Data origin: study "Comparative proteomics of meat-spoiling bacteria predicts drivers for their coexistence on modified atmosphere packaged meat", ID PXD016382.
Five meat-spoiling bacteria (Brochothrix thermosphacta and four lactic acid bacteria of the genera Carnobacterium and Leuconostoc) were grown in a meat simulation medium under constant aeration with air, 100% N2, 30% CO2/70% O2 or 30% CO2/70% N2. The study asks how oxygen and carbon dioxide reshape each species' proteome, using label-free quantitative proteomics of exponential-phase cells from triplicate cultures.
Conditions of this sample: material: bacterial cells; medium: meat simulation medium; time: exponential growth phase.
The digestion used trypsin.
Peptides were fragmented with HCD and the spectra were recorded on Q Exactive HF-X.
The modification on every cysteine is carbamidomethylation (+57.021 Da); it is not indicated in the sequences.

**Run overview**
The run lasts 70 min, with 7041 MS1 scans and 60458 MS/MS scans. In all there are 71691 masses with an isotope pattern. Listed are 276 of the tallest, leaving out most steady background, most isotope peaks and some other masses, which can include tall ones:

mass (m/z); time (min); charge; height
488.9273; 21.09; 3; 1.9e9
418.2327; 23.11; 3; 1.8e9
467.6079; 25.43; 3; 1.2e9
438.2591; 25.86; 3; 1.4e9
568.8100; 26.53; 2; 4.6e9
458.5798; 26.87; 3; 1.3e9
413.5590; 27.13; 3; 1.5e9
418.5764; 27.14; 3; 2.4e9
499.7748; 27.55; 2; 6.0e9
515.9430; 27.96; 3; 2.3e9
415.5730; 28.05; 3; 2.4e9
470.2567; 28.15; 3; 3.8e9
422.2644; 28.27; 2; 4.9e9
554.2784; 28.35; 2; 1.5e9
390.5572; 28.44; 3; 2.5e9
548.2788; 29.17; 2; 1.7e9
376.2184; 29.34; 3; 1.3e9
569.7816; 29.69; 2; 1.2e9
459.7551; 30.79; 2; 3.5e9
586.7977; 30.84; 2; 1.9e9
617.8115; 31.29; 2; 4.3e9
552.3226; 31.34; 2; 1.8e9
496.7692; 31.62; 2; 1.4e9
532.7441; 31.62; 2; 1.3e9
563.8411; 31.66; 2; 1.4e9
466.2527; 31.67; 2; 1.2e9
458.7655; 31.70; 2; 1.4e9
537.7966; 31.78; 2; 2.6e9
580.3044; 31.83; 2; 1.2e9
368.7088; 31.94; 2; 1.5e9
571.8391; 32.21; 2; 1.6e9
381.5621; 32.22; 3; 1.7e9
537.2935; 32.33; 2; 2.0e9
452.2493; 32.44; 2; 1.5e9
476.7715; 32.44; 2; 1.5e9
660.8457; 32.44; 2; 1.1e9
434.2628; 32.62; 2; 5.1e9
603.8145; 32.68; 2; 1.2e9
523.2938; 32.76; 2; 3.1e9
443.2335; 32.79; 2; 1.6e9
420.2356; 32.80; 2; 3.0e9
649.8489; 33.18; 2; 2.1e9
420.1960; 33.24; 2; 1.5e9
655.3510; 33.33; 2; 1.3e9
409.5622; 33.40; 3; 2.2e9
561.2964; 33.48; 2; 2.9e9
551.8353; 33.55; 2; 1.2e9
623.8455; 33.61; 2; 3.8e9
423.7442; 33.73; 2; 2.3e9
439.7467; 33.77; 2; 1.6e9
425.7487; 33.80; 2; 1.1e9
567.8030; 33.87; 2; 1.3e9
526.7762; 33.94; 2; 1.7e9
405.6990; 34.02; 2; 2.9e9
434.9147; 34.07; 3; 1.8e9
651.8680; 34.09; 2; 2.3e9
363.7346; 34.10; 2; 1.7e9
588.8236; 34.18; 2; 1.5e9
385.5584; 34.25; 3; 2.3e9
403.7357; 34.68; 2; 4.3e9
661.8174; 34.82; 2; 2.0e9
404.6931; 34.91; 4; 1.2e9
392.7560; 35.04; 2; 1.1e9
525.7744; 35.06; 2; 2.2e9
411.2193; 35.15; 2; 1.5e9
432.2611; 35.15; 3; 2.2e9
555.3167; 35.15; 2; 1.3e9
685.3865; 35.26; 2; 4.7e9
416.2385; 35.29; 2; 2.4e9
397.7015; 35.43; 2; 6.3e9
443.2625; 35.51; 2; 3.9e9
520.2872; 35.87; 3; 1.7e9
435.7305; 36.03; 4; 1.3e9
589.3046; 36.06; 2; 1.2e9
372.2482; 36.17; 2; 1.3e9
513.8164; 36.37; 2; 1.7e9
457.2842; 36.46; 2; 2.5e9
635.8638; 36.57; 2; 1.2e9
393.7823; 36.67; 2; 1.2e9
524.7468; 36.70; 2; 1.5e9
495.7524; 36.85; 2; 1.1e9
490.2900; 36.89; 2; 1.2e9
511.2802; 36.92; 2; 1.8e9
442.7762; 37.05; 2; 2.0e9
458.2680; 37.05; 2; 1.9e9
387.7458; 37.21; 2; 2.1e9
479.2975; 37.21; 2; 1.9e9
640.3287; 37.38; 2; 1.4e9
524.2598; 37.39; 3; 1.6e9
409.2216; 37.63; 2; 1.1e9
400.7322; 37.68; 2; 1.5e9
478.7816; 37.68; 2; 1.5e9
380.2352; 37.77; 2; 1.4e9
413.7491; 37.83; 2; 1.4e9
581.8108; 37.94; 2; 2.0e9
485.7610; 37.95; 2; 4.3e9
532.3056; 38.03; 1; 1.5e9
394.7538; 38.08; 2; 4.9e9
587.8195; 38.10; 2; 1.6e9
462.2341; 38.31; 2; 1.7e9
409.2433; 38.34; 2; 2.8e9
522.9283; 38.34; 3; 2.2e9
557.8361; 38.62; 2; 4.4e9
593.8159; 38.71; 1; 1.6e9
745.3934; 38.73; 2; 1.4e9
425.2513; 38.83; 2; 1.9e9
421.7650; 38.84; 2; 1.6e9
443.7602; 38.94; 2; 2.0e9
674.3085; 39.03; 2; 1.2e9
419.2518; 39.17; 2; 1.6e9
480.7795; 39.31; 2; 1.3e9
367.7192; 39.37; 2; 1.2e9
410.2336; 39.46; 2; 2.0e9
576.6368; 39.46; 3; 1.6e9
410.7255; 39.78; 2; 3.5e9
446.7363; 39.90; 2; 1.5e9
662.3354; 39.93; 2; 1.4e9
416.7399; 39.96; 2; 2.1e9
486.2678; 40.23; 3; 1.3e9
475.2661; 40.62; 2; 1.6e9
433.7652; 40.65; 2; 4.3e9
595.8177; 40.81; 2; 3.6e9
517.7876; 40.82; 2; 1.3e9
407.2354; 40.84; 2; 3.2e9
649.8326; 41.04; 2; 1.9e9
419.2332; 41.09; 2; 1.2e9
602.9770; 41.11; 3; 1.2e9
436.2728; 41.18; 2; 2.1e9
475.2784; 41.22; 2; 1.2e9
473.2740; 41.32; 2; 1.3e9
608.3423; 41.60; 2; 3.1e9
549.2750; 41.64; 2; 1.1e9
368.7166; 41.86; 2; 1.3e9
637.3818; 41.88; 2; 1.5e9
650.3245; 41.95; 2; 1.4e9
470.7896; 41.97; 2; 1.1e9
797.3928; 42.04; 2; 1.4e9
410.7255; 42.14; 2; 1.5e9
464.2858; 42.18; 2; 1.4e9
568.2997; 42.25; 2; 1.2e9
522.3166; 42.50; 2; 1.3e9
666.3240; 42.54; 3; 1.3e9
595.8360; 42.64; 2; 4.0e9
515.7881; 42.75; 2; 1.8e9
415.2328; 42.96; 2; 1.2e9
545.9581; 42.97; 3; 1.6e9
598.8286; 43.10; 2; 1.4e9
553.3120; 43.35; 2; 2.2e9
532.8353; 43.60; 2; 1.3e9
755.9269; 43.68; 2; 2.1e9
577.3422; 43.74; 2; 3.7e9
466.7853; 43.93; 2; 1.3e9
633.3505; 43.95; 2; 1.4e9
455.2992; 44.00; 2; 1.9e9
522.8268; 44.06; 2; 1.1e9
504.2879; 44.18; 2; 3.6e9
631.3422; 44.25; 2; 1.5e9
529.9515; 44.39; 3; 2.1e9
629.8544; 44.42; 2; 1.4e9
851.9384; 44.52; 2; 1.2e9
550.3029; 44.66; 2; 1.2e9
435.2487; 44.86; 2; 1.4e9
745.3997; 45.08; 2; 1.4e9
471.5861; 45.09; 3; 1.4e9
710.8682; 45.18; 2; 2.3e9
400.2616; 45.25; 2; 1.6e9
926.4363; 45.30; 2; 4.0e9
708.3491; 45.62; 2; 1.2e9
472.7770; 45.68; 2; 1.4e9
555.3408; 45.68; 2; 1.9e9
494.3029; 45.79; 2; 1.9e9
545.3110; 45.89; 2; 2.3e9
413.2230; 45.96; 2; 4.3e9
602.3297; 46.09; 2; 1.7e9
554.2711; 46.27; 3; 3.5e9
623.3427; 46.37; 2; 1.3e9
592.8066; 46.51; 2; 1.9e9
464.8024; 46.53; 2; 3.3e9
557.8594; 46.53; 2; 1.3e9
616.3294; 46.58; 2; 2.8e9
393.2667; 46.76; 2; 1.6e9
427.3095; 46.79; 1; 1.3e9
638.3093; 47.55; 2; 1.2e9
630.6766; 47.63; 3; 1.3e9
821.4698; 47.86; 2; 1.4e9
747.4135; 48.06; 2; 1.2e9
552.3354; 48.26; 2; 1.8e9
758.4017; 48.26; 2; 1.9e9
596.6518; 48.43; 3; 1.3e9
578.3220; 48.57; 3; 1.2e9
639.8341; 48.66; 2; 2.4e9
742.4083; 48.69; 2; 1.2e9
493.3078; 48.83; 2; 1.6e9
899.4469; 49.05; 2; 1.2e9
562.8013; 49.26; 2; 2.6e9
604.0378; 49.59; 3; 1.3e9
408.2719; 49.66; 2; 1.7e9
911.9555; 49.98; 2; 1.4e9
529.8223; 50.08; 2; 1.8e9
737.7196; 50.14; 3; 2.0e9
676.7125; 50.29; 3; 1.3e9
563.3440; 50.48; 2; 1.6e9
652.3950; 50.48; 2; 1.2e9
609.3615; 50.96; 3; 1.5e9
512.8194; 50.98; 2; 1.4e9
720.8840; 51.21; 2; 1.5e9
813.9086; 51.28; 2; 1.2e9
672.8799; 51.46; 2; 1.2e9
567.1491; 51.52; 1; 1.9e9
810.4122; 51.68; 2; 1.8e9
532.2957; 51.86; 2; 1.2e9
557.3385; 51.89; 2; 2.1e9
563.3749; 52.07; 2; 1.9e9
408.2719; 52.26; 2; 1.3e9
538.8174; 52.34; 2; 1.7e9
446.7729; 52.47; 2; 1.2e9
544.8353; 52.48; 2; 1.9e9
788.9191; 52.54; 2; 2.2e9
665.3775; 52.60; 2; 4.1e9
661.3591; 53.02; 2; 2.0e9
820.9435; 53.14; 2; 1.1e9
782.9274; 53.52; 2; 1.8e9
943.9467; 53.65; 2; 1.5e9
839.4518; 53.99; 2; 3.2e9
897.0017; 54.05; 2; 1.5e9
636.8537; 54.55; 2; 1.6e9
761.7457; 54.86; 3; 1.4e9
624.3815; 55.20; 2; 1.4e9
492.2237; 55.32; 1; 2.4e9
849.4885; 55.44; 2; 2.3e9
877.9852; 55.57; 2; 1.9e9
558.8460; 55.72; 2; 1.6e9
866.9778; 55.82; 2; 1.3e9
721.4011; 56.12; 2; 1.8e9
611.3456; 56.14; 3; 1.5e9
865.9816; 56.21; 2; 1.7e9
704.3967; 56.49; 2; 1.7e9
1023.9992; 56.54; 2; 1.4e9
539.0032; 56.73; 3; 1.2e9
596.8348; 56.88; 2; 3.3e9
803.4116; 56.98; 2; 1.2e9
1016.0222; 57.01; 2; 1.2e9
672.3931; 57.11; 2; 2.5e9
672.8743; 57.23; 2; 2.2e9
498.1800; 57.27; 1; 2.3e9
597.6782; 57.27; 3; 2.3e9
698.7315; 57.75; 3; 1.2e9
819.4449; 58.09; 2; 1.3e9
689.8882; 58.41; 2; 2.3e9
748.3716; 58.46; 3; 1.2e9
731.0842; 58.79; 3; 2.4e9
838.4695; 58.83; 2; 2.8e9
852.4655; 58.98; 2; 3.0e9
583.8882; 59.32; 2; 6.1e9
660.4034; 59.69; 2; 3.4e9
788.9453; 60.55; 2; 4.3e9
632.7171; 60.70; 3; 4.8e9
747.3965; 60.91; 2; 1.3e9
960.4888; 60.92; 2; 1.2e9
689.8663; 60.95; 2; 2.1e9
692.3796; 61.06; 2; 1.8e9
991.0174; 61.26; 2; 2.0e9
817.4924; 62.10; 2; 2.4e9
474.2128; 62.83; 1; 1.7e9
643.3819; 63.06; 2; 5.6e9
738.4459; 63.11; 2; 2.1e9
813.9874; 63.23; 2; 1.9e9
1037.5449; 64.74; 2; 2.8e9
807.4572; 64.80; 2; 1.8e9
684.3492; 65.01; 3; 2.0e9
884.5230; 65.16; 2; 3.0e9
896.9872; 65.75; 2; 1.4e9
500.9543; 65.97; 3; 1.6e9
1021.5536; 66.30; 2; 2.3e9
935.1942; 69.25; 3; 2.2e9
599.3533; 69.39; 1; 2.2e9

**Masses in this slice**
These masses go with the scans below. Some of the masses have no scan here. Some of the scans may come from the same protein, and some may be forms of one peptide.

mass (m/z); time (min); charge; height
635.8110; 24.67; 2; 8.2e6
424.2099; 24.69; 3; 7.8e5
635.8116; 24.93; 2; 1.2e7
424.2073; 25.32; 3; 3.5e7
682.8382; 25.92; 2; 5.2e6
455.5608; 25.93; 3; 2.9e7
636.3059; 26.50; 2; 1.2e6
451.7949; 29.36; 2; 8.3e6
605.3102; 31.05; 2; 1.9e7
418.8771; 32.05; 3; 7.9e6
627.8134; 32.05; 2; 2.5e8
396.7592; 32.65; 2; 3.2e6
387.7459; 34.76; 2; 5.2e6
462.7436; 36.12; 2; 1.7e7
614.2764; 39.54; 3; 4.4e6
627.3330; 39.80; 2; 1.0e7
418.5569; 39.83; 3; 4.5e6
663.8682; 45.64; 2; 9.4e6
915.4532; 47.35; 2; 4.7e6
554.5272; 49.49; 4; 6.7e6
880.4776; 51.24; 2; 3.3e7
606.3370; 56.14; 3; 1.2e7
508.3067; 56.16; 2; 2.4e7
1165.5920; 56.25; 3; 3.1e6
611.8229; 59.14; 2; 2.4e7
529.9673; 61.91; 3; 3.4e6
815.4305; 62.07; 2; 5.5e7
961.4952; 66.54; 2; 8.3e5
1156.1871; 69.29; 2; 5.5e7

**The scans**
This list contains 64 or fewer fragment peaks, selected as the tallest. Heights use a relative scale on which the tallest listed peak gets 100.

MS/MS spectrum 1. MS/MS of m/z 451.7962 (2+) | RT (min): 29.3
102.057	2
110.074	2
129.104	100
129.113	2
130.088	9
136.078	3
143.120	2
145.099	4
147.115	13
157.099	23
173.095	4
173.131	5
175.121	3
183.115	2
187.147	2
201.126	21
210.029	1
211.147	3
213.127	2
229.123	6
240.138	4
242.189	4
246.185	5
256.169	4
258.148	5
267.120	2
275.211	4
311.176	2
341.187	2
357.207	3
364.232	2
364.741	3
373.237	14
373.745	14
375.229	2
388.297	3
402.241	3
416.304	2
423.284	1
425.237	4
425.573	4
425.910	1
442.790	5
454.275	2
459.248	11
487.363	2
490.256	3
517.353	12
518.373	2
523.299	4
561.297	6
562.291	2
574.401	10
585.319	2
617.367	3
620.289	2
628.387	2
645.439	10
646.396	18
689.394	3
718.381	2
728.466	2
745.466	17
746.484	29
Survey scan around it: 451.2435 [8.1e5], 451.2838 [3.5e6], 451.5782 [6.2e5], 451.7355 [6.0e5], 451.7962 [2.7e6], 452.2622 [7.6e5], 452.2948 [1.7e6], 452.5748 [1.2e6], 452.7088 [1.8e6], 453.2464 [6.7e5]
Assignments: 129.104 a2 | 130.088 y1-NH3 | 145.099 int TA-CO | 147.115 y1 | 157.099 b2 | 173.095 int TA | 173.131 int VT-CO | 183.115 int VT-H2O | 201.126 int VT | 240.138 b3-H2O | 242.189 int LK | 258.148 b3 | 275.211 y2 | 311.176 b4-H2O | 364.741 y7-H2O 2+ | 373.745 y7 2+ | 388.297 y3 | 423.284 y8 2+ | 442.790 prec-H2O 2+ | 487.363 y4 | 574.401 y5 | 645.439 y6 | 746.484 y7
Suggested sequence: GVTASVLKK 0.99
Protein: NAD(P)/FAD-dependent oxidoreductase (CNY62_03435, A0A1D2KPG2)

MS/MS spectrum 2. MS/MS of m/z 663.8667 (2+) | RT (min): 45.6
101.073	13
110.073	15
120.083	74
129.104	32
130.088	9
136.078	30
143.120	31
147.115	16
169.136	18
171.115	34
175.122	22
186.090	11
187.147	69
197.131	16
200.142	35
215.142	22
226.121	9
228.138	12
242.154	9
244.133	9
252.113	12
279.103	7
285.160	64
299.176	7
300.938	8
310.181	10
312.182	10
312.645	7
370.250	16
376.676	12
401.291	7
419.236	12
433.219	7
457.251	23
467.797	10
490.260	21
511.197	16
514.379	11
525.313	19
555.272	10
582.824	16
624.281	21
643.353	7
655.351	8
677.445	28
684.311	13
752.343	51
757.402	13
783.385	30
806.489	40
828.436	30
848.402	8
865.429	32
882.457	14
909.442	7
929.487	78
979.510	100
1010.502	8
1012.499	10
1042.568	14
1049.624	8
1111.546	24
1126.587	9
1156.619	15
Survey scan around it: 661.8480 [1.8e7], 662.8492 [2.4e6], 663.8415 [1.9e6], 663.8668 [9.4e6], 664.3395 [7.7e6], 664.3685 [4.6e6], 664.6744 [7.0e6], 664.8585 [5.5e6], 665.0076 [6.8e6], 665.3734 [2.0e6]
Assignments: 120.083 imm(F) | 129.104 y1-H2O | 130.088 y1-NH3 | 136.078 imm(Y) | 143.120 a2 | 147.115 y1 | 171.115 b2 | 285.160 b3 | 299.176 int ANI | 310.181 y2 | 457.251 y3 | 643.353 y5 | 655.351 prec-NH3 2+ | 757.402 y6 | 828.436 y7 | 929.487 y8 | 1042.568 y9 | 1156.619 y10
Suggested sequence: VANITANSVFYK 0.99
Protein: NAD(P)/FAD-dependent oxidoreductase (CNY62_03435, A0A1D2KPG2)
Further peaks fit a co-eluting peptide: NHSGDIQLFPVVENEHR (3+, m/z 664.34): 175.122 y1 | 252.113 b2 | 312.182 y2 | 511.197 b5 | 555.272 y4 | 624.281 b6 | 684.311 y5 | 752.343 b7 | 783.385 y6 | 865.429 b8 | 882.457 y7 | 979.510 y8 | 1012.499 b9 | 1126.587 y9

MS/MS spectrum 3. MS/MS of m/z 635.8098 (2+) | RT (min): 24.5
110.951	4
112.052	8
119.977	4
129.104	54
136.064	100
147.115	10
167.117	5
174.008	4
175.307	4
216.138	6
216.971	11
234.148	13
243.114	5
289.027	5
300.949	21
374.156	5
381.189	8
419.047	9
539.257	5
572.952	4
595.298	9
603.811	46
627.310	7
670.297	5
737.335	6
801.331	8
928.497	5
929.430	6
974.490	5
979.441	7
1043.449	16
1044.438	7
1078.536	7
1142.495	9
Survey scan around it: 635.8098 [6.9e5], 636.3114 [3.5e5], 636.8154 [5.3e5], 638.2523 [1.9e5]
Assignments: 129.104 y1-H2O | 147.115 y1 | 216.138 y2-H2O | 234.148 y2 | 381.189 y3 | 539.257 y5 | 603.811 prec-CH4SO 2+ | 670.297 y6 | 801.331 y7 | 979.441 y9-CH4SO | 1043.449 y9 | 1142.495 y10
Suggested sequence: KVNQMMSAM(+15.99)SK 0.95
Protein: UPF0154 protein CNY62_12735 (CNY62_12735, A0A1D2KTL0)

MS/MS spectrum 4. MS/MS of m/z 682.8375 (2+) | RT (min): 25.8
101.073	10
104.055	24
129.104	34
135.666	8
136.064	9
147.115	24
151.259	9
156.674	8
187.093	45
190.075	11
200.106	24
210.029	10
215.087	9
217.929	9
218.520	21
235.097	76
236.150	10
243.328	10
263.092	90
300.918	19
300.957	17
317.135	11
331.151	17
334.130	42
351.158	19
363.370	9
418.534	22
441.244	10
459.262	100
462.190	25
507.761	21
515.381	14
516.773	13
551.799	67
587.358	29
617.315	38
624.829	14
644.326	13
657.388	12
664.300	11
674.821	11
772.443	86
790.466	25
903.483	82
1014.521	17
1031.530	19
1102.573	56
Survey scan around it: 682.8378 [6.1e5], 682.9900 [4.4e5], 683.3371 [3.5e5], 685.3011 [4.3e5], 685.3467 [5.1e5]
Assignments: 101.073 imm(Q) | 104.055 imm(M) | 129.104 y1-H2O | 147.115 y1 | 200.106 int AQ | 235.097 a2 | 263.092 b2 | 334.130 b3 | 459.262 y4 | 462.190 b4 | 507.761 y9-NH3 2+ | 551.799 y10 2+ | 587.358 y5 | 617.315 y11 2+ | 772.443 y7 | 903.483 y8 | 1014.521 y9-NH3 | 1102.573 y10
Suggested sequence: MMAQMGQKPSQK 0.99
Protein: UPF0154 protein CNY62_12735 (CNY62_12735, A0A1D2KTL0)

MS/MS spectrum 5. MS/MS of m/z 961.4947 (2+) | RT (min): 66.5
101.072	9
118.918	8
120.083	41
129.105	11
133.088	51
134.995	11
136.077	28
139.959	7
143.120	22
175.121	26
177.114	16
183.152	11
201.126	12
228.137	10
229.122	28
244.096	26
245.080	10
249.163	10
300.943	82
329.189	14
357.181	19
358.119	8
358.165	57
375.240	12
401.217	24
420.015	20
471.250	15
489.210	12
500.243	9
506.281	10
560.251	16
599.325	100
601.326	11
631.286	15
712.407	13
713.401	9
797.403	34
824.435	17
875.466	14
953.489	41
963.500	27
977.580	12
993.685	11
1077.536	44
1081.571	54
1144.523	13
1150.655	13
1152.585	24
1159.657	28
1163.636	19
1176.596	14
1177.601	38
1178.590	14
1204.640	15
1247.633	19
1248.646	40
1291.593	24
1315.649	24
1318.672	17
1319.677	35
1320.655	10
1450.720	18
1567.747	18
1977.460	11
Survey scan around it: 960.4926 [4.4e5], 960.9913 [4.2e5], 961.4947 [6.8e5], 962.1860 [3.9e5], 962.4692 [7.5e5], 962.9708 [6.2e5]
Assignments: nothing assigned
Suggested sequence: no confident match
Several fragments fit a peptide of similar m/z: IDELMAAVDSYIPTPER (2+, m/z 960.49): 401.217 y3 | 875.466 y7 | 1176.596 y10 | 1247.633 y11 | 1318.672 y12

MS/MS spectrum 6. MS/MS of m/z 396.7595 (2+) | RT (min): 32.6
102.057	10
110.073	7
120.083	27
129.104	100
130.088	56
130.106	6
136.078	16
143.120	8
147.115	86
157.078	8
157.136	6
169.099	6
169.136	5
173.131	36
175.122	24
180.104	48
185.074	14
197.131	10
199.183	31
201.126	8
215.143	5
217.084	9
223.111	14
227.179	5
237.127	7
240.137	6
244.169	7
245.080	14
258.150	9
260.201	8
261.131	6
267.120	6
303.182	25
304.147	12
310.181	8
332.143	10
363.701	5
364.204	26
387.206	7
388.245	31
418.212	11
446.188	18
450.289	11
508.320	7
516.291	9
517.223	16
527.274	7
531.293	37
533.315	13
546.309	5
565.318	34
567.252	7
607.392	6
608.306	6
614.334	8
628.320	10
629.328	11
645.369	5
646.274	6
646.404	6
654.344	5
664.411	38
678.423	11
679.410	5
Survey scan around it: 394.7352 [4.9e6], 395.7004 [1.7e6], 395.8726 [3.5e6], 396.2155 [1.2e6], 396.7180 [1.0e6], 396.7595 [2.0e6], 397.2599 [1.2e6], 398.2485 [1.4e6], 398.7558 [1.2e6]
Assignments: 120.083 imm(F) | 129.104 y1-H2O | 130.088 y1-NH3 | 130.106 y1-H2O M+1 | 147.115 y1 | 169.099 b2-NH3 | 240.137 int GVT-H2O | 258.150 int GVT | 260.201 y2 | 388.245 prec-NH3 2+ | 508.320 y4 | 516.291 b5-NH3 | 533.315 b5 | 607.392 y5 | 646.404 b6 | 664.411 y6
Suggested sequence: KGVTFIK 0.99
Protein: NAD(P)/FAD-dependent oxidoreductase (CNY62_03435, A0A1D2KPG2)

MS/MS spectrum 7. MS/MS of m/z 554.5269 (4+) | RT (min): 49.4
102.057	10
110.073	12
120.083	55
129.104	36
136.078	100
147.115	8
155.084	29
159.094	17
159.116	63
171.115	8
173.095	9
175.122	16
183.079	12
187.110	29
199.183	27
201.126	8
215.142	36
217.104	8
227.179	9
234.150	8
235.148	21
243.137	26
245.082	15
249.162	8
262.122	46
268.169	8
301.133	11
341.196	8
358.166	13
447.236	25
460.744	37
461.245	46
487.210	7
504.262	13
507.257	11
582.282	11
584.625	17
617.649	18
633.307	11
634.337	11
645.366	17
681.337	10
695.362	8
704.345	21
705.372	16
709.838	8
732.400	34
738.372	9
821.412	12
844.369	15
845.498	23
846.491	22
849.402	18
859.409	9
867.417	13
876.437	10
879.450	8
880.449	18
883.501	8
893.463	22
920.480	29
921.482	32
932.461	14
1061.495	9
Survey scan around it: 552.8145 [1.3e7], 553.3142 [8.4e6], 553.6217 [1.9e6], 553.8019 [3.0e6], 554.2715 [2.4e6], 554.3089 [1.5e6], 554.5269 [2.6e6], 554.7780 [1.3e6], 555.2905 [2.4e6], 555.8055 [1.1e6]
Assignments: 102.057 a1 | 110.073 imm(H) | 120.083 imm(F) | 129.104 y1-H2O | 136.078 imm(Y) | 147.115 y1 | 159.094 imm(W) | 173.095 a2 | 183.079 b2-H2O | 234.150 y2 | 447.236 y7 2+ | 584.625 y14 3+ | 617.649 y15 3+ | 695.362 y5 | 709.838 b12 2+ | 876.437 y14 2+ | 893.463 y7
Suggested sequence: EAYVDSLKDYHPTFWQSK selected as M+1 0.85
Protein: Putative oligoendopeptidase (BTBSAS_110032, A0A2X0QEI6)

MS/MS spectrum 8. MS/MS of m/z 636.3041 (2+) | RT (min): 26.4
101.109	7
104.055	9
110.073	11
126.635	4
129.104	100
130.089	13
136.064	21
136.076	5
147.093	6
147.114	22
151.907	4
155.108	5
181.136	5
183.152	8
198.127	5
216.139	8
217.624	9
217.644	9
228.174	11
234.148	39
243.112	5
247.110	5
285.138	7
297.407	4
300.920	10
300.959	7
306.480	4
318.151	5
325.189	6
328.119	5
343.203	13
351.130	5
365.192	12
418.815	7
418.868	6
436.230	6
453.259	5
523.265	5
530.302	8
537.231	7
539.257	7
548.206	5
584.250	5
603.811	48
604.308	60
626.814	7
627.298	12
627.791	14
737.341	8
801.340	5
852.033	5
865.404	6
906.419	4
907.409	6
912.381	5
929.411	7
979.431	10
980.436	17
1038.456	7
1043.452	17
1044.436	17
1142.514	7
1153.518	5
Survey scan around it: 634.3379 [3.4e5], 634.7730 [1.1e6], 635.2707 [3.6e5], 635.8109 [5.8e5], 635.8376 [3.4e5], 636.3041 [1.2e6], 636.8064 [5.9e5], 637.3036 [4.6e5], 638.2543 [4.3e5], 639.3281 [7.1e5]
Against scan 3, the neutral mass is about 0.99 Da heavier. The peaks in common include scan 3's y1, y2 and y7. Shifted by that mass: that scan's y9 to 1044.436.
Assignments: 101.109 a1 | 104.055 imm(M) | 129.104 y1-H2O | 130.089 y1-NH3 | 147.114 y1 | 216.139 y2-H2O | 228.174 b2 | 234.148 y2 | 325.189 b3-H2O | 343.203 b3 | 365.192 y3 | 436.230 y4 | 523.265 y5 | 627.298 prec-H2O 2+ | 627.791 prec-NH3 2+ | 737.341 y7-CH4SO | 801.340 y7 | 865.404 y8-CH4SO | 907.409 b8 | 912.381 y8-NH3 | 929.411 y8 | 980.436 y9-CH4SO | 1038.456 b9 | 1044.436 y9
Suggested sequence: KVN(+0.98)QMM(+15.99)SAMSK 0.60; KVN(+0.98)QM(+15.99)MSAMSK 0.40
Protein: UPF0154 protein CNY62_12735 (CNY62_12735, A0A1D2KTL0)

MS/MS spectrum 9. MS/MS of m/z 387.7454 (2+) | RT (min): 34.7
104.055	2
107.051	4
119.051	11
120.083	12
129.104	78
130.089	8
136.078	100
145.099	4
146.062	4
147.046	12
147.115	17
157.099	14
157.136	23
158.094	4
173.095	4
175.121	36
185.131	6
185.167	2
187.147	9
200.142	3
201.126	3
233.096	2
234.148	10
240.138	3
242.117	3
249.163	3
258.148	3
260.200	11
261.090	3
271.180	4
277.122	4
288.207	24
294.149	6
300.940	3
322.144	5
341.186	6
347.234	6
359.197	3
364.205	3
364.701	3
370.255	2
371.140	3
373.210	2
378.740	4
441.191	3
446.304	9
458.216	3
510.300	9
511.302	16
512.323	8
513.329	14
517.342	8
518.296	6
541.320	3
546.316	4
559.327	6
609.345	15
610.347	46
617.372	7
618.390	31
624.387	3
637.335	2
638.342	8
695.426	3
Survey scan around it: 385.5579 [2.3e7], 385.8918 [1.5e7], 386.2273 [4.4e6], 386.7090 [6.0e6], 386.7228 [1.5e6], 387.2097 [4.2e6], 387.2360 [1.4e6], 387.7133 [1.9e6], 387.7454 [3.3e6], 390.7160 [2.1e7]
Relative to scan 1, the neutral mass is about 128.10 Da lighter. Recurring here: that scan's b2, b3 and y1. Shifted by that mass: that scan's y3 to 260.200 (y2 here), y5 to 446.304 (y4 here), y6 to 517.342 (y5 here), y7 to 618.390 (y6 here).
Assignments: 129.104 a2 | 130.089 y1-NH3 | 147.115 y1 | 157.099 b2 | 240.138 b3-H2O | 258.148 b3 | 260.200 y2 | 359.197 int VTAS | 378.740 prec-H2O 2+ | 446.304 y4 | 517.342 y5 | 618.390 y6
Suggested sequence: GVTASVLK 0.98
Protein: NAD(P)/FAD-dependent oxidoreductase (CNY62_03435, A0A1D2KPG2)

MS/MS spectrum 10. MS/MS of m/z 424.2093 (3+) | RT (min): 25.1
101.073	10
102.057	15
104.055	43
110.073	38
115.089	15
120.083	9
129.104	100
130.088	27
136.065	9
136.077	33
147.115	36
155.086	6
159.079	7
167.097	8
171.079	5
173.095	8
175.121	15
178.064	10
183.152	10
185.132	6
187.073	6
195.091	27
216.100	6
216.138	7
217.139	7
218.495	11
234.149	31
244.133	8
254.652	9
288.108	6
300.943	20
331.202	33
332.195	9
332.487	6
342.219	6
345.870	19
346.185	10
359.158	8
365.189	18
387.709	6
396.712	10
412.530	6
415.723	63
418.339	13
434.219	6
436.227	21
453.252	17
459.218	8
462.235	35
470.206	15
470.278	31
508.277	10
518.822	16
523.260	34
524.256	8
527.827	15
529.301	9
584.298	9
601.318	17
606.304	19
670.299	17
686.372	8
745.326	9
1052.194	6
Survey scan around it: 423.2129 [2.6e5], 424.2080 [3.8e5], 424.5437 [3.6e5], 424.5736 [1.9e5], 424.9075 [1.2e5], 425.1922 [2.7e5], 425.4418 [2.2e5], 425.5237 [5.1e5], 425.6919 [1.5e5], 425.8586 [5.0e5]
Same neutral mass as scan 3, at another charge. A modification may sit on another residue here, which would move the fragments between the two sites. Recurring here: scan 3's y1, y2 and y6.
Assignments: 101.073 imm(Q) | 104.055 imm(M) | 129.104 y1-H2O | 130.088 y1-NH3 | 147.115 y1 | 216.138 y2-H2O | 234.149 y2 | 342.219 b3 | 365.189 y3 | 436.227 y4 | 453.252 b4-NH3 | 470.278 b4 | 523.260 y5 | 584.298 b5-NH3 | 601.318 b5 | 606.304 y6-CH4SO | 670.299 y6
Suggested sequence: KVNQMM(+15.99)SAMSK 0.99
Protein: UPF0154 protein CNY62_12735 (CNY62_12735, A0A1D2KTL0)

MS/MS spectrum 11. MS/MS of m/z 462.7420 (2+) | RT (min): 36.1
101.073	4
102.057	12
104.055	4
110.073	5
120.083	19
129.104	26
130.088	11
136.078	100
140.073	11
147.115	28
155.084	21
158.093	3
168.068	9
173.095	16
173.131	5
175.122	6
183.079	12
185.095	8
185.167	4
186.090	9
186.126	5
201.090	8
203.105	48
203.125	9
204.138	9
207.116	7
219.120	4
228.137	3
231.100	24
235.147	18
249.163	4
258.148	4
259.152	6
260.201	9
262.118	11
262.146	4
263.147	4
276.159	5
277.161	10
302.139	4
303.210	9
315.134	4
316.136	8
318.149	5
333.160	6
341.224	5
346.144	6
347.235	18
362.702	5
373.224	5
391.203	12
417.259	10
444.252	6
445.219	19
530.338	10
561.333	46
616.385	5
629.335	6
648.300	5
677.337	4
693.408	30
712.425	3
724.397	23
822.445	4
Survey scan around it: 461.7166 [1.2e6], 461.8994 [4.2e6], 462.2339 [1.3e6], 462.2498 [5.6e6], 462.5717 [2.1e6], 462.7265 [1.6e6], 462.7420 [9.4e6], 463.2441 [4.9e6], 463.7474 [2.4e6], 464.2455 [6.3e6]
Assignments: 102.057 a1 | 129.104 y1-H2O | 130.088 y1-NH3 | 136.078 imm(Y) | 147.115 y1 | 173.095 a2 | 183.079 b2-H2O | 201.090 b2 | 260.201 y2 | 302.139 int VDS | 346.144 b3-H2O | 347.235 y3 | 362.702 y6 2+ | 444.252 y4-H2O | 445.219 b4-H2O | 561.333 y5 | 724.397 y6
Suggested sequence: EAYVDSLK 0.90
Protein: Putative oligoendopeptidase (BTBSAS_110032, A0A2X0QEI6)
Further peaks fit a co-eluting peptide: TEYLNVGK (2+, m/z 462.25): 204.138 y2 | 231.100 b2 | 303.210 y3 | 530.338 y5 | 693.408 y6 | 822.445 y7

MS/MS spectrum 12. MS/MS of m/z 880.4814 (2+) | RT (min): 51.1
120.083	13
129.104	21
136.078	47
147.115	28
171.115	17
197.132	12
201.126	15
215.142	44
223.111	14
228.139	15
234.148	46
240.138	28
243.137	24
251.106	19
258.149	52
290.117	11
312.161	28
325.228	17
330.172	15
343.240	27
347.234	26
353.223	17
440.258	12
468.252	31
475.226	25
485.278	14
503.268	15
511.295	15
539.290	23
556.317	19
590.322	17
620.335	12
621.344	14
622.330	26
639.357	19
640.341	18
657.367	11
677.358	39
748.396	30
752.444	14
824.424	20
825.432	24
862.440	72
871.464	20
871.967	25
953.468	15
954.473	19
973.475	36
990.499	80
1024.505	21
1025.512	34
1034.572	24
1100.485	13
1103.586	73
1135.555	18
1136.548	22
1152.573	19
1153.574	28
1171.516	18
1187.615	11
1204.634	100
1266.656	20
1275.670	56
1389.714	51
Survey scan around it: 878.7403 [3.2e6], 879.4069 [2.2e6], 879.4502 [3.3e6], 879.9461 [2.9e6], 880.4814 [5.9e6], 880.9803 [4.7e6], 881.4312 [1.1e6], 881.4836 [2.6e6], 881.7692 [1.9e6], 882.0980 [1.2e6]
Assignments: 129.104 y1-H2O | 147.115 y1 | 171.115 b2 | 197.132 int TL-H2O | 201.126 int SL | 215.142 int TL | 228.139 int LN | 234.148 y2 | 240.138 b3-H2O | 258.149 b3 | 347.234 y3 | 353.223 b4-H2O | 468.252 b5-NH3 | 485.278 b5 | 539.290 b6-NH3 | 556.317 b6 | 590.322 y5 | 639.357 b7-H2O | 640.341 b7-NH3 | 657.367 b7 | 677.358 y6 | 748.396 y7 | 752.444 b8-H2O | 862.440 y8 | 871.464 prec-H2O 2+ | 871.967 prec-NH3 2+ | 973.475 y9-NH3 | 990.499 y9 | 1103.586 y10 | 1187.615 y11-NH3 | 1204.634 y11 | 1266.656 b13-H2O | 1275.670 y12 | 1389.714 y13
Suggested sequence: LGSLNATLQNASNELSK 0.90
Protein: Putative oligoendopeptidase (BTBSAS_110032, A0A2X0QEI6)
Further peaks fit a co-eluting peptide: EISYIQAEGFSSGELK (2+, m/z 879.45): 243.137 b2 | 330.172 b3 | 620.335 y6 | 824.424 y8 | 953.468 y9 | 1024.505 y10 | 1152.573 y11

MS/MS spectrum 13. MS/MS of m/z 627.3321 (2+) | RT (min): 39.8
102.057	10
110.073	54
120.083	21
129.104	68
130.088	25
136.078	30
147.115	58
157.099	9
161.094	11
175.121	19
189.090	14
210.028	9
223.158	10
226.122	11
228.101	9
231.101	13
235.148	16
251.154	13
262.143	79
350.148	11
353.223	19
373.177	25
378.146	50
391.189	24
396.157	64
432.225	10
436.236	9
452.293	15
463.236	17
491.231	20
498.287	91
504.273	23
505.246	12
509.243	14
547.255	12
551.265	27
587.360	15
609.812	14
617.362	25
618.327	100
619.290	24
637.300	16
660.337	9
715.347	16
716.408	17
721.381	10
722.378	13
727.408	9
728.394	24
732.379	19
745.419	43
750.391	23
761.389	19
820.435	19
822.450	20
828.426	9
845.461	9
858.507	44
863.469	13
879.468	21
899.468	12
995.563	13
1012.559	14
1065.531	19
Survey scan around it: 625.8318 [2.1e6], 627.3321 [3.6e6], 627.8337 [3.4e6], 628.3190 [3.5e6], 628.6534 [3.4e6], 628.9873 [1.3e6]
Assignments: 102.057 a1 | 110.073 imm(H) | 129.104 y1-H2O | 130.088 y1-NH3 | 147.115 y1 | 223.158 int HI-CO | 231.101 a2 | 251.154 int HI | 262.143 y2 | 373.177 y3-H2O | 378.146 b3-H2O | 391.189 y3 | 396.157 b3 | 491.231 b4-H2O | 498.287 y8 2+ | 504.273 y4 | 509.243 b4 | 617.362 y5 | 618.327 prec-H2O 2+ | 619.290 b5-H2O | 637.300 b5 | 727.408 y6-H2O | 728.394 y6-NH3 | 732.379 b6-H2O | 745.419 y6 | 750.391 b6 | 845.461 b7-H2O | 858.507 y7 | 863.469 b7 | 995.563 y8
Suggested sequence: EEHIQLLEDK 0.99
Protein: Putative oligoendopeptidase (BTBSAS_110032, A0A2X0QEI6)

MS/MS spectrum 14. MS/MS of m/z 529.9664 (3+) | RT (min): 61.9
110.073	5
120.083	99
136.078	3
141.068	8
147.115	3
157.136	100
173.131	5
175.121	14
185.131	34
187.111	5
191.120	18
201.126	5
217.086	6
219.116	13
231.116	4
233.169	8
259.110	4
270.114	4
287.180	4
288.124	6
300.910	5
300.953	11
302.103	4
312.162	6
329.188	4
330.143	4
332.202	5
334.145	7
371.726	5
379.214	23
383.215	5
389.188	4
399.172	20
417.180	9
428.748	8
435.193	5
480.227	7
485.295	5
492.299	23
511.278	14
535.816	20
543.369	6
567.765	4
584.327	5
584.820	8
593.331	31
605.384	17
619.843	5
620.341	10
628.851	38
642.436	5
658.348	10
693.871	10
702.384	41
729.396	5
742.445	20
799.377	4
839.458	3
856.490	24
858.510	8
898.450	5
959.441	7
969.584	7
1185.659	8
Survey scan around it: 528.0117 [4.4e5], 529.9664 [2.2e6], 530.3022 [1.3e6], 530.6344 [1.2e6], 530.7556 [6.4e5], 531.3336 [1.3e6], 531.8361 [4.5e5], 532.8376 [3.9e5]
Assignments: 110.073 imm(H) | 120.083 imm(F) | 157.136 a2 | 175.121 y1 | 185.131 b2 | 191.120 int FA-CO | 217.086 int DT | 219.116 int FA | 270.114 int ADT-H2O | 288.124 int ADT | 329.188 int TLN | 332.202 b3 | 334.145 int FAD | 371.726 y6 2+ | 379.214 y3 | 428.748 y7 2+ | 435.193 int FADT | 485.295 y8 2+ | 492.299 y4 | 535.816 y9 2+ | 584.327 y10-H2O 2+ | 584.820 y10-NH3 2+ | 593.331 y10 2+ | 605.384 y5 | 619.843 y11-H2O 2+ | 620.341 y11-NH3 2+ | 628.851 y11 2+ | 693.871 y12-NH3 2+ | 702.384 y12 2+ | 742.445 y6 | 839.458 y7-NH3 | 856.490 y7 | 969.584 y8 | 1185.659 y10
Suggested sequence: ALFADTLNHLIGFR 0.99
Protein: Putative oligoendopeptidase (BTBSAS_110032, A0A2X0QEI6)

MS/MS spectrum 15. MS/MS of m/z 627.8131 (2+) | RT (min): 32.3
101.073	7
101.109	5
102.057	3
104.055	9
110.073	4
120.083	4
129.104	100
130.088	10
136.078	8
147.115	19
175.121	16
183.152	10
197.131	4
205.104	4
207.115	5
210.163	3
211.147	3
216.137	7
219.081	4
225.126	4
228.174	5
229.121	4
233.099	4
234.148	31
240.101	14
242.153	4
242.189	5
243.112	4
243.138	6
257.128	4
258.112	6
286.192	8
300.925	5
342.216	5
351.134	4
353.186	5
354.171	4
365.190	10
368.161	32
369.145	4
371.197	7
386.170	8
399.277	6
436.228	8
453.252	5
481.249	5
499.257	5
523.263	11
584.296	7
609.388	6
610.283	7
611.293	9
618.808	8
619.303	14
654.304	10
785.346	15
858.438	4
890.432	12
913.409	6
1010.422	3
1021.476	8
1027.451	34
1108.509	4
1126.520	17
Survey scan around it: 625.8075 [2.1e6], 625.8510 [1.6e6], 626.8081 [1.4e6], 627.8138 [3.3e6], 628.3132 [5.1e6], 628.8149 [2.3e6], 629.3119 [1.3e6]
Compared with scan 3, this peptide measures about 15.99 Da lighter. Recurring here: scan 3's y1 and y2. Moved by the same mass: that scan's y3 to 365.190, y5 to 523.263, y6 to 654.304, y7 to 785.346, y9 to 1027.451.
Assignments: 101.073 imm(Q) | 101.109 a1 | 104.055 imm(M) | 129.104 y1-H2O | 130.088 y1-NH3 | 147.115 y1 | 210.163 b2-H2O | 211.147 b2-NH3 | 216.137 y2-H2O | 219.081 int MS | 228.174 b2 | 234.148 y2 | 243.112 int NQ | 342.216 b3 | 365.190 y3 | 436.228 y4 | 453.252 b4-NH3 | 523.263 y5 | 584.296 b5-NH3 | 618.808 prec-H2O 2+ | 619.303 prec-NH3 2+ | 654.304 y6 | 785.346 y7 | 890.432 b8 | 913.409 y8 | 1010.422 y9-NH3 | 1021.476 b9 | 1027.451 y9 | 1108.509 b10 | 1126.520 y10
Suggested sequence: KVNQMMSAMSK 0.99
Protein: UPF0154 protein CNY62_12735 (CNY62_12735, A0A1D2KTL0)

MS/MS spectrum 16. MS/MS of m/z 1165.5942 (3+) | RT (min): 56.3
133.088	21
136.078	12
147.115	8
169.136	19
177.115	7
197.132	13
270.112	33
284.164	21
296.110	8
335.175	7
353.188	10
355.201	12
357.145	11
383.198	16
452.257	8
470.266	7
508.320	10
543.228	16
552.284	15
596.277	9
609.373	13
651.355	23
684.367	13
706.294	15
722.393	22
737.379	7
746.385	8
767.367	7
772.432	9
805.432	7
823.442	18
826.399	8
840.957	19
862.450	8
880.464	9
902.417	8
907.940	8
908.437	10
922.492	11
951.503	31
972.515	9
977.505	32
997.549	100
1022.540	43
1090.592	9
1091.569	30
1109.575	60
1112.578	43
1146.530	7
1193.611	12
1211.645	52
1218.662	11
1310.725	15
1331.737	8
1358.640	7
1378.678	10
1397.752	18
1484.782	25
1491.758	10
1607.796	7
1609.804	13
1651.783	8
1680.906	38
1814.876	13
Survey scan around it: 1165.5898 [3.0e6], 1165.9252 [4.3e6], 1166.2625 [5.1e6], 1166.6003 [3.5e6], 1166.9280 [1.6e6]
Assignments: 136.078 imm(Y) | 147.115 y1 | 169.136 int PV-CO | 197.132 int PV | 270.112 int PGD | 284.164 int PVS | 357.145 int SPGD | 383.198 int PGDI | 470.266 int PVSSV | 508.320 y4 | 543.228 int PGDIC | 552.284 b5 | 609.373 y5 | 651.355 b6 | 706.294 int PGDICY | 722.393 b7 | 737.379 b16-H2O 2+ | 746.385 b16 2+ | 772.432 y6 | 805.432 b8-H2O | 823.442 b8 | 826.399 b17 2+ | 840.957 y15 2+ | 862.450 b9-H2O | 880.464 b9 | 907.940 b18 2+ | 908.437 b18 2+ M+1 | 922.492 y16 2+ | 951.503 b10 | 997.549 y8 | 1022.540 b11 | 1091.569 b12-H2O | 1109.575 b12 | 1112.578 y9 | 1193.611 y21 2+ | 1211.645 y10 | 1310.725 y11 | 1378.678 b15 | 1397.752 y12 | 1484.782 y13 | 1491.758 b16 | 1651.783 b17 | 1680.906 y15 | 1814.876 b18
Suggested sequence: TALHEVATGAASPGDICYPVSSVVDPQYTTFIK 0.99
Protein: NAD(P)/FAD-dependent oxidoreductase (CNY62_03435, A0A1D2KPG2)

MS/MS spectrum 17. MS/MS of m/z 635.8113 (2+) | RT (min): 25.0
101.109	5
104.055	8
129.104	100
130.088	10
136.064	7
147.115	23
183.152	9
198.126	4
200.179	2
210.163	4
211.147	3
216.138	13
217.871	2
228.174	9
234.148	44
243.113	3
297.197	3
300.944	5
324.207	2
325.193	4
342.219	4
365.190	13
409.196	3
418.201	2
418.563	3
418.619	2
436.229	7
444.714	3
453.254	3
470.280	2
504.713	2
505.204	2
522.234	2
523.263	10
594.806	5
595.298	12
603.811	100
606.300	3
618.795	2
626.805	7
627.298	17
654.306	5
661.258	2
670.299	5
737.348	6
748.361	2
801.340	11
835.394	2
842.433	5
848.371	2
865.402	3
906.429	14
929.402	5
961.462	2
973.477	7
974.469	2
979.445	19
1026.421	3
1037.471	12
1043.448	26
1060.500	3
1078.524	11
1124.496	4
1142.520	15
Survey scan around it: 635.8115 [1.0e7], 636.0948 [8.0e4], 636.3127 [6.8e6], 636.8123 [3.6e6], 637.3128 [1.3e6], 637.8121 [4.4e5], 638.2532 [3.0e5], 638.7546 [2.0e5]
The same neutral mass as scan 10, at another charge and at about the same time. Recurring here: that scan's b3, b4, y1, y2, y3, y4, y5 and y6.
Assignments: 101.109 a1 | 104.055 imm(M) | 129.104 y1-H2O | 130.088 y1-NH3 | 147.115 y1 | 200.179 a2 | 210.163 b2-H2O | 211.147 b2-NH3 | 216.138 y2-H2O | 228.174 b2 | 234.148 y2 | 243.113 int NQ | 324.207 b3-H2O | 325.193 b3-NH3 | 342.219 b3 | 365.190 y3 | 409.196 b7-H2O 2+ | 418.201 b7 2+ | 436.229 y4 | 444.714 b8-H2O 2+ | 453.254 b4-NH3 | 470.280 b4 | 522.234 y9 2+ | 523.263 y5 | 603.811 prec-CH4SO 2+ | 606.300 y6-CH4SO | 626.805 prec-H2O 2+ | 627.298 prec-NH3 2+ | 670.299 y6 | 748.361 b6 | 801.340 y7 | 835.394 b7 | 842.433 b8-CH4SO | 865.402 y8-CH4SO | 906.429 b8 | 929.402 y8 | 973.477 b9-CH4SO | 979.445 y9-CH4SO | 1026.421 y9-NH3 | 1037.471 b9 | 1043.448 y9 | 1060.500 b10-CH4SO | 1078.524 y10-CH4SO | 1124.496 b10 | 1142.520 y10
Suggested sequence: KVNQMM(+15.99)SAMSK 0.55; KVNQM(+15.99)MSAMSK 0.45
Protein: UPF0154 protein CNY62_12735 (CNY62_12735, A0A1D2KTL0)

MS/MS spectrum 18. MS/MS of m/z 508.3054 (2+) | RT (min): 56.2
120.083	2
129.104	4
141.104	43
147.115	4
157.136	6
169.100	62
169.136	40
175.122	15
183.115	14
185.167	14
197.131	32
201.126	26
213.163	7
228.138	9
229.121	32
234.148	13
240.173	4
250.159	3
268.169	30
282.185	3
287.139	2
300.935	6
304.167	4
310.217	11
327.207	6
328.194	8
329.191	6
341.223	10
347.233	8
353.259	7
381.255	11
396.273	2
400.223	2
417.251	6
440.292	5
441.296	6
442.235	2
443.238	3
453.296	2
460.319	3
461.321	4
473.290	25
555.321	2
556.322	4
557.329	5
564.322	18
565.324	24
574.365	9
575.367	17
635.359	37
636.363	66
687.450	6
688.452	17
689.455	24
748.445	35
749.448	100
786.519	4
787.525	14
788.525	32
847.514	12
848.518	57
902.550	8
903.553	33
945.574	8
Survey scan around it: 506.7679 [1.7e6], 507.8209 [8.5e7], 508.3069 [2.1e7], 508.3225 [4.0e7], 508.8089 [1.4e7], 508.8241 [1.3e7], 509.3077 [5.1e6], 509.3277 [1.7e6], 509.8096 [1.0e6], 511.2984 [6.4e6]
Assignments: 120.083 imm(F) | 141.104 a2 | 169.100 b2 | 175.122 y1 | 240.173 a3 | 250.159 b3-H2O | 268.169 b3 | 287.139 y2-NH3 | 304.167 y2 | 310.217 int PVL | 353.259 a4 | 381.255 b4 | 400.223 y3-NH3 | 417.251 y3 | 564.322 y4 | 635.359 y5 | 748.445 y6 | 847.514 y7
Suggested sequence: APVLAFLER 0.90
Protein: Putative oligoendopeptidase (BTBSAS_110032, A0A2X0QEI6)
Further peaks fit a co-eluting peptide: LDVINLISK (2+, m/z 507.82): 147.115 y1 | 229.121 b2 | 234.148 y2 | 347.233 y3 | 460.319 y4 | 555.321 b5 | 574.365 y5 | 687.450 y6 | 786.519 y7

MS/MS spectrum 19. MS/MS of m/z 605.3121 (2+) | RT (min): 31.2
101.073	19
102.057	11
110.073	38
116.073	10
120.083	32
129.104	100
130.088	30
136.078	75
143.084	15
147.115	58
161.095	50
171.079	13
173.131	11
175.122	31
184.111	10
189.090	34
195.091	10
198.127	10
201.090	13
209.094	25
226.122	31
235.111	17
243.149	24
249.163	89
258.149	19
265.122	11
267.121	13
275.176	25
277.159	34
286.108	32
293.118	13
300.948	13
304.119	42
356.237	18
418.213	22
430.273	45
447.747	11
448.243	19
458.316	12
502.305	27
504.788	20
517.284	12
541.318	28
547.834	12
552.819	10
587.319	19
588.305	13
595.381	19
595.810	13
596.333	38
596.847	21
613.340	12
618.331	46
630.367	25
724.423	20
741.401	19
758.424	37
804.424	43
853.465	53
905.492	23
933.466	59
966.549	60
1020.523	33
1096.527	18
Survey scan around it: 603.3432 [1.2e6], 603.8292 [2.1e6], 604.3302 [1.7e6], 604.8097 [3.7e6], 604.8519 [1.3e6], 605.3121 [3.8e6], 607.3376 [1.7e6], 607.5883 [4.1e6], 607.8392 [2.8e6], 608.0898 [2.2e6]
Assignments: 102.057 imm(E) | 129.104 y1-H2O | 130.088 y1-NH3 | 136.078 imm(Y) | 147.115 y1 | 249.163 a2 | 277.159 b2 | 430.273 y4 | 804.424 y8 | 933.466 y9 | 1096.527 y10
Suggested sequence: IYEGSTEPSVK 0.95
Protein: Multiple sugar-binding transporter ATP-binding protein (msmX, A0A1D2L625)
Further peaks fit a co-eluting peptide: TSDFQQNIQK (2+, m/z 604.80): 189.090 b2 | 275.176 y2 | 304.119 b3 | 502.305 y4 | 630.367 y5 | 758.424 y6 | 905.492 y7 | 1020.523 y8

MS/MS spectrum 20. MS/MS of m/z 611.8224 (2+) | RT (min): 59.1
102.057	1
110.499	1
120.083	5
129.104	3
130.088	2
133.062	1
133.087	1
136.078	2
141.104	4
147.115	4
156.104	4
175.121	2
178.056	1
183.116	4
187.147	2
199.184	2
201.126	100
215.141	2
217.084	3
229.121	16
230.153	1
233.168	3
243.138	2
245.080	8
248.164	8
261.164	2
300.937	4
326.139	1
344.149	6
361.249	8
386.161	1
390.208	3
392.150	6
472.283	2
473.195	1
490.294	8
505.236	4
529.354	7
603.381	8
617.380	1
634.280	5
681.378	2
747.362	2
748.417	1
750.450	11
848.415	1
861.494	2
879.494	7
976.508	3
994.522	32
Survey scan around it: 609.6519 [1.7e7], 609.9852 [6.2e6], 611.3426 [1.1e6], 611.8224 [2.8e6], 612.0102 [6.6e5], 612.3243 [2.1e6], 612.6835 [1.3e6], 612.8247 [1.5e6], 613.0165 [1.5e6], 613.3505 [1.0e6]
Assignments: 102.057 imm(E) | 120.083 imm(F) | 129.104 y1-H2O | 130.088 y1-NH3 | 147.115 y1 | 187.147 int LT-CO | 201.126 a2 | 215.141 int LT | 217.084 int DE-CO | 229.121 b2 | 230.153 y2-H2O | 233.168 int FL-CO | 243.138 int LE | 245.080 int DE | 248.164 y2 | 261.164 int FL | 326.139 b3-H2O | 344.149 b3 | 361.249 y3 | 390.208 int EFL | 392.150 int DEF | 472.283 y4-H2O | 473.195 b4 | 490.294 y4 | 505.236 int IDEF | 603.381 y5 | 750.450 y6 | 879.494 y7 | 976.508 y8-H2O | 994.522 y8
Suggested sequence: DIDEFLELTK 0.99
Protein: Putative oligoendopeptidase (BTBSAS_110032, A0A2X0QEI6)

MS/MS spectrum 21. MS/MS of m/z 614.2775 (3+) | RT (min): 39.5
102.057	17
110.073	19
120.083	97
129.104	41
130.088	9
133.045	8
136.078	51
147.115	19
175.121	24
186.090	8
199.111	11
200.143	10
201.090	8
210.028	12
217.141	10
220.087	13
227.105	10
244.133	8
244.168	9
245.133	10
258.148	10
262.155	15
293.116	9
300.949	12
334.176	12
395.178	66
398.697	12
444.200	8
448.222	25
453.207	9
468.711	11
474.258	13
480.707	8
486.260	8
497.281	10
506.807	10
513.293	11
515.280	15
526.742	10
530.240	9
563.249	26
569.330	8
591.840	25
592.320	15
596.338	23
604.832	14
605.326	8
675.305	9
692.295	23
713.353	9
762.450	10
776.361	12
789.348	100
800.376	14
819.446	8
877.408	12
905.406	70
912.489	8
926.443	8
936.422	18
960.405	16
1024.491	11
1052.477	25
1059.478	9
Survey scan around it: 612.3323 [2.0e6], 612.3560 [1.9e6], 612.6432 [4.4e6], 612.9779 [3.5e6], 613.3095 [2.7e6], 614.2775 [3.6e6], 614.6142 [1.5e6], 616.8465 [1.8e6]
Assignments: 102.057 imm(E) | 120.083 imm(F) | 133.045 imm(C(cam)) | 175.121 y1 | 199.111 int PE-CO | 227.105 int PE | 245.133 int FP | 262.155 y2 | 395.178 y7 2+ | 444.200 b8-H2O 2+ | 448.222 y4 | 453.207 b8 2+ | 468.711 y8 2+ | 515.280 b5 | 526.742 b9 2+ | 563.249 y5 | 692.295 y6 | 776.361 b7 | 789.348 y7 | 877.408 a8 | 905.406 b8 | 936.422 y8 | 1052.477 b9
Suggested sequence: RPGGFCTEFPEDGESR 0.99
Protein: Putative oligoendopeptidase (BTBSAS_110032, A0A2X0QEI6)

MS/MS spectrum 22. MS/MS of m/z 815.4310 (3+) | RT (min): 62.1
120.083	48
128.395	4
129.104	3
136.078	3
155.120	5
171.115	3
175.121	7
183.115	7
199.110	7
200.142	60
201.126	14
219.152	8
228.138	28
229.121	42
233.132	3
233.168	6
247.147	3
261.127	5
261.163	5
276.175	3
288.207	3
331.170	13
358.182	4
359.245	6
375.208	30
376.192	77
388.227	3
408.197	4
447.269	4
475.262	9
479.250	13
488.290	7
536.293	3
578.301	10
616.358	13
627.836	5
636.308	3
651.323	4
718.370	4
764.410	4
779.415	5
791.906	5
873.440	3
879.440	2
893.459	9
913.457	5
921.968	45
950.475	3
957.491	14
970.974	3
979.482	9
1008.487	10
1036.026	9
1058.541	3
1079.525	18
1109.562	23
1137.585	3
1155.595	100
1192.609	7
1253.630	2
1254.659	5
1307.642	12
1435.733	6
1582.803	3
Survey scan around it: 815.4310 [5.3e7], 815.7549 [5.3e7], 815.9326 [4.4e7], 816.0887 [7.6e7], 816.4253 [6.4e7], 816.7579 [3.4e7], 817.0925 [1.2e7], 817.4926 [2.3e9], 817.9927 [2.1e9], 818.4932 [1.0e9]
Assignments: nothing assigned
Suggested sequence: unidentified

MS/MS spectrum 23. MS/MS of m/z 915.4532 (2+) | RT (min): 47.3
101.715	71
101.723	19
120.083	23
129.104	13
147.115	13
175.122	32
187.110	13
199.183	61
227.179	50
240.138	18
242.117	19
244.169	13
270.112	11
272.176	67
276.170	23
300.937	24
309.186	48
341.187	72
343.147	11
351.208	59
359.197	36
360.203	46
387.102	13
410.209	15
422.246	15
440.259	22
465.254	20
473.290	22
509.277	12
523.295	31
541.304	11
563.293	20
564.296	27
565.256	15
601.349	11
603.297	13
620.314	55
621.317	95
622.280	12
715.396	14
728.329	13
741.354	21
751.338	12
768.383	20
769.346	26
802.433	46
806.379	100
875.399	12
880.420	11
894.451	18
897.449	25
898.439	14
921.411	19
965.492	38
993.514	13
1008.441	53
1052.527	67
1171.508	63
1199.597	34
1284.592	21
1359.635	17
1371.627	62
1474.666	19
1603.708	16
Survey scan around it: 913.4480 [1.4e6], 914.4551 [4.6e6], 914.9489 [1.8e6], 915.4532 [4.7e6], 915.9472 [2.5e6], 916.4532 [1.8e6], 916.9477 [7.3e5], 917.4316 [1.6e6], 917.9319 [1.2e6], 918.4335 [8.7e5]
Assignments: 120.083 imm(F) | 129.104 y1-H2O | 147.115 y1 | 187.110 b2 | 240.138 b3-H2O | 341.187 b4-H2O | 351.208 y3 | 359.197 b4 | 440.259 b5-H2O | 465.254 y4 | 806.379 y7 | 921.411 y8 | 1008.441 y9 | 1171.508 y10 | 1284.592 y11 | 1371.627 y12
Suggested sequence: VSATVSLYSDPEDNGFK selected as M+1 0.99
Protein: Osmotically inducible protein C (CNY62_09970, A0A1D2LZ74)

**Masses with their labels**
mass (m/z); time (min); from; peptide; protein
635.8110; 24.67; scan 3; KVNQMMSAM(+15.99)SK; UPF0154 protein CNY62_12735 (A0A1D2KTL0)
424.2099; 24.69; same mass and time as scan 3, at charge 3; KVNQMMSAM(+15.99)SK; UPF0154 protein CNY62_12735 (A0A1D2KTL0)
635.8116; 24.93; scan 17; KVNQMM(+15.99)SAMSK (site uncertain); UPF0154 protein CNY62_12735 (A0A1D2KTL0)
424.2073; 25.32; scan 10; KVNQMM(+15.99)SAMSK; UPF0154 protein CNY62_12735 (A0A1D2KTL0)
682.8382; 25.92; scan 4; MMAQMGQKPSQK; UPF0154 protein CNY62_12735 (A0A1D2KTL0)
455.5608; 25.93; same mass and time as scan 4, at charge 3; MMAQMGQKPSQK; UPF0154 protein CNY62_12735 (A0A1D2KTL0)
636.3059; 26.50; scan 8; KVN(+0.98)QMM(+15.99)SAMSK (site uncertain); UPF0154 protein CNY62_12735 (A0A1D2KTL0)
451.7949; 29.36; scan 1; GVTASVLKK; NAD(P)/FAD-dependent oxidoreductase (A0A1D2KPG2)
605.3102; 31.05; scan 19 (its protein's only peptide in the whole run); IYEGSTEPSVK; msmX (rests on one peptide)
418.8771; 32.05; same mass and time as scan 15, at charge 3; KVNQMMSAMSK; UPF0154 protein CNY62_12735 (A0A1D2KTL0)
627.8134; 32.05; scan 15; KVNQMMSAMSK; UPF0154 protein CNY62_12735 (A0A1D2KTL0)
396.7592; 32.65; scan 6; KGVTFIK; NAD(P)/FAD-dependent oxidoreductase (A0A1D2KPG2)
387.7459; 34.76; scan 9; GVTASVLK; NAD(P)/FAD-dependent oxidoreductase (A0A1D2KPG2)
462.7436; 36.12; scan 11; EAYVDSLK; Putative oligoendopeptidase (A0A2X0QEI6)
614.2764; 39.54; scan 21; RPGGFCTEFPEDGESR; Putative oligoendopeptidase (A0A2X0QEI6)
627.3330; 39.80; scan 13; EEHIQLLEDK; Putative oligoendopeptidase (A0A2X0QEI6)
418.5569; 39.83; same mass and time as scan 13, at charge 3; EEHIQLLEDK; Putative oligoendopeptidase (A0A2X0QEI6)
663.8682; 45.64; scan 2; VANITANSVFYK; NAD(P)/FAD-dependent oxidoreductase (A0A1D2KPG2)
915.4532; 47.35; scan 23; VSATVSLYSDPEDNGFK selected as M+1; Osmotically inducible protein C (A0A1D2LZ74)
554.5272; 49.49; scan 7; EAYVDSLKDYHPTFWQSK selected as M+1; Putative oligoendopeptidase (A0A2X0QEI6)
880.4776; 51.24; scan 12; LGSLNATLQNASNELSK; Putative oligoendopeptidase (A0A2X0QEI6)
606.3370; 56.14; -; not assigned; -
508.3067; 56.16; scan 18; APVLAFLER; Putative oligoendopeptidase (A0A2X0QEI6)
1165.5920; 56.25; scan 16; TALHEVATGAASPGDICYPVSSVVDPQYTTFIK; NAD(P)/FAD-dependent oxidoreductase (A0A1D2KPG2)
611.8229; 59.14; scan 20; DIDEFLELTK; Putative oligoendopeptidase (A0A2X0QEI6)
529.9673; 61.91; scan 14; ALFADTLNHLIGFR; Putative oligoendopeptidase (A0A2X0QEI6)
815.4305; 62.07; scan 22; not assigned; -
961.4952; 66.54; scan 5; not assigned; -
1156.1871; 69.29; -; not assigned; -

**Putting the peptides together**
- Scans 1, 2, 6, 9 and 16: 5 peptides of NAD(P)/FAD-dependent oxidoreductase (CNY62_03435, A0A1D2KPG2). These scans cover residues 44-76, 215-221, 224-235 and 364-372 of its 404 residues.
- Scans 3, 4, 8, 10, 15 and 17: 2 peptides of UPF0154 protein CNY62_12735 (CNY62_12735, A0A1D2KTL0). These scans cover residues 47-69 of its 86 residues.
- Scans 7, 11, 12, 13, 14, 18, 20 and 21: 8 peptides of Putative oligoendopeptidase (BTBSAS_110032, A0A2X0QEI6). These scans cover residues 95-111, 225-238, 276-284, 354-369, 435-444, 489-506 and 586-595 of its 595 residues.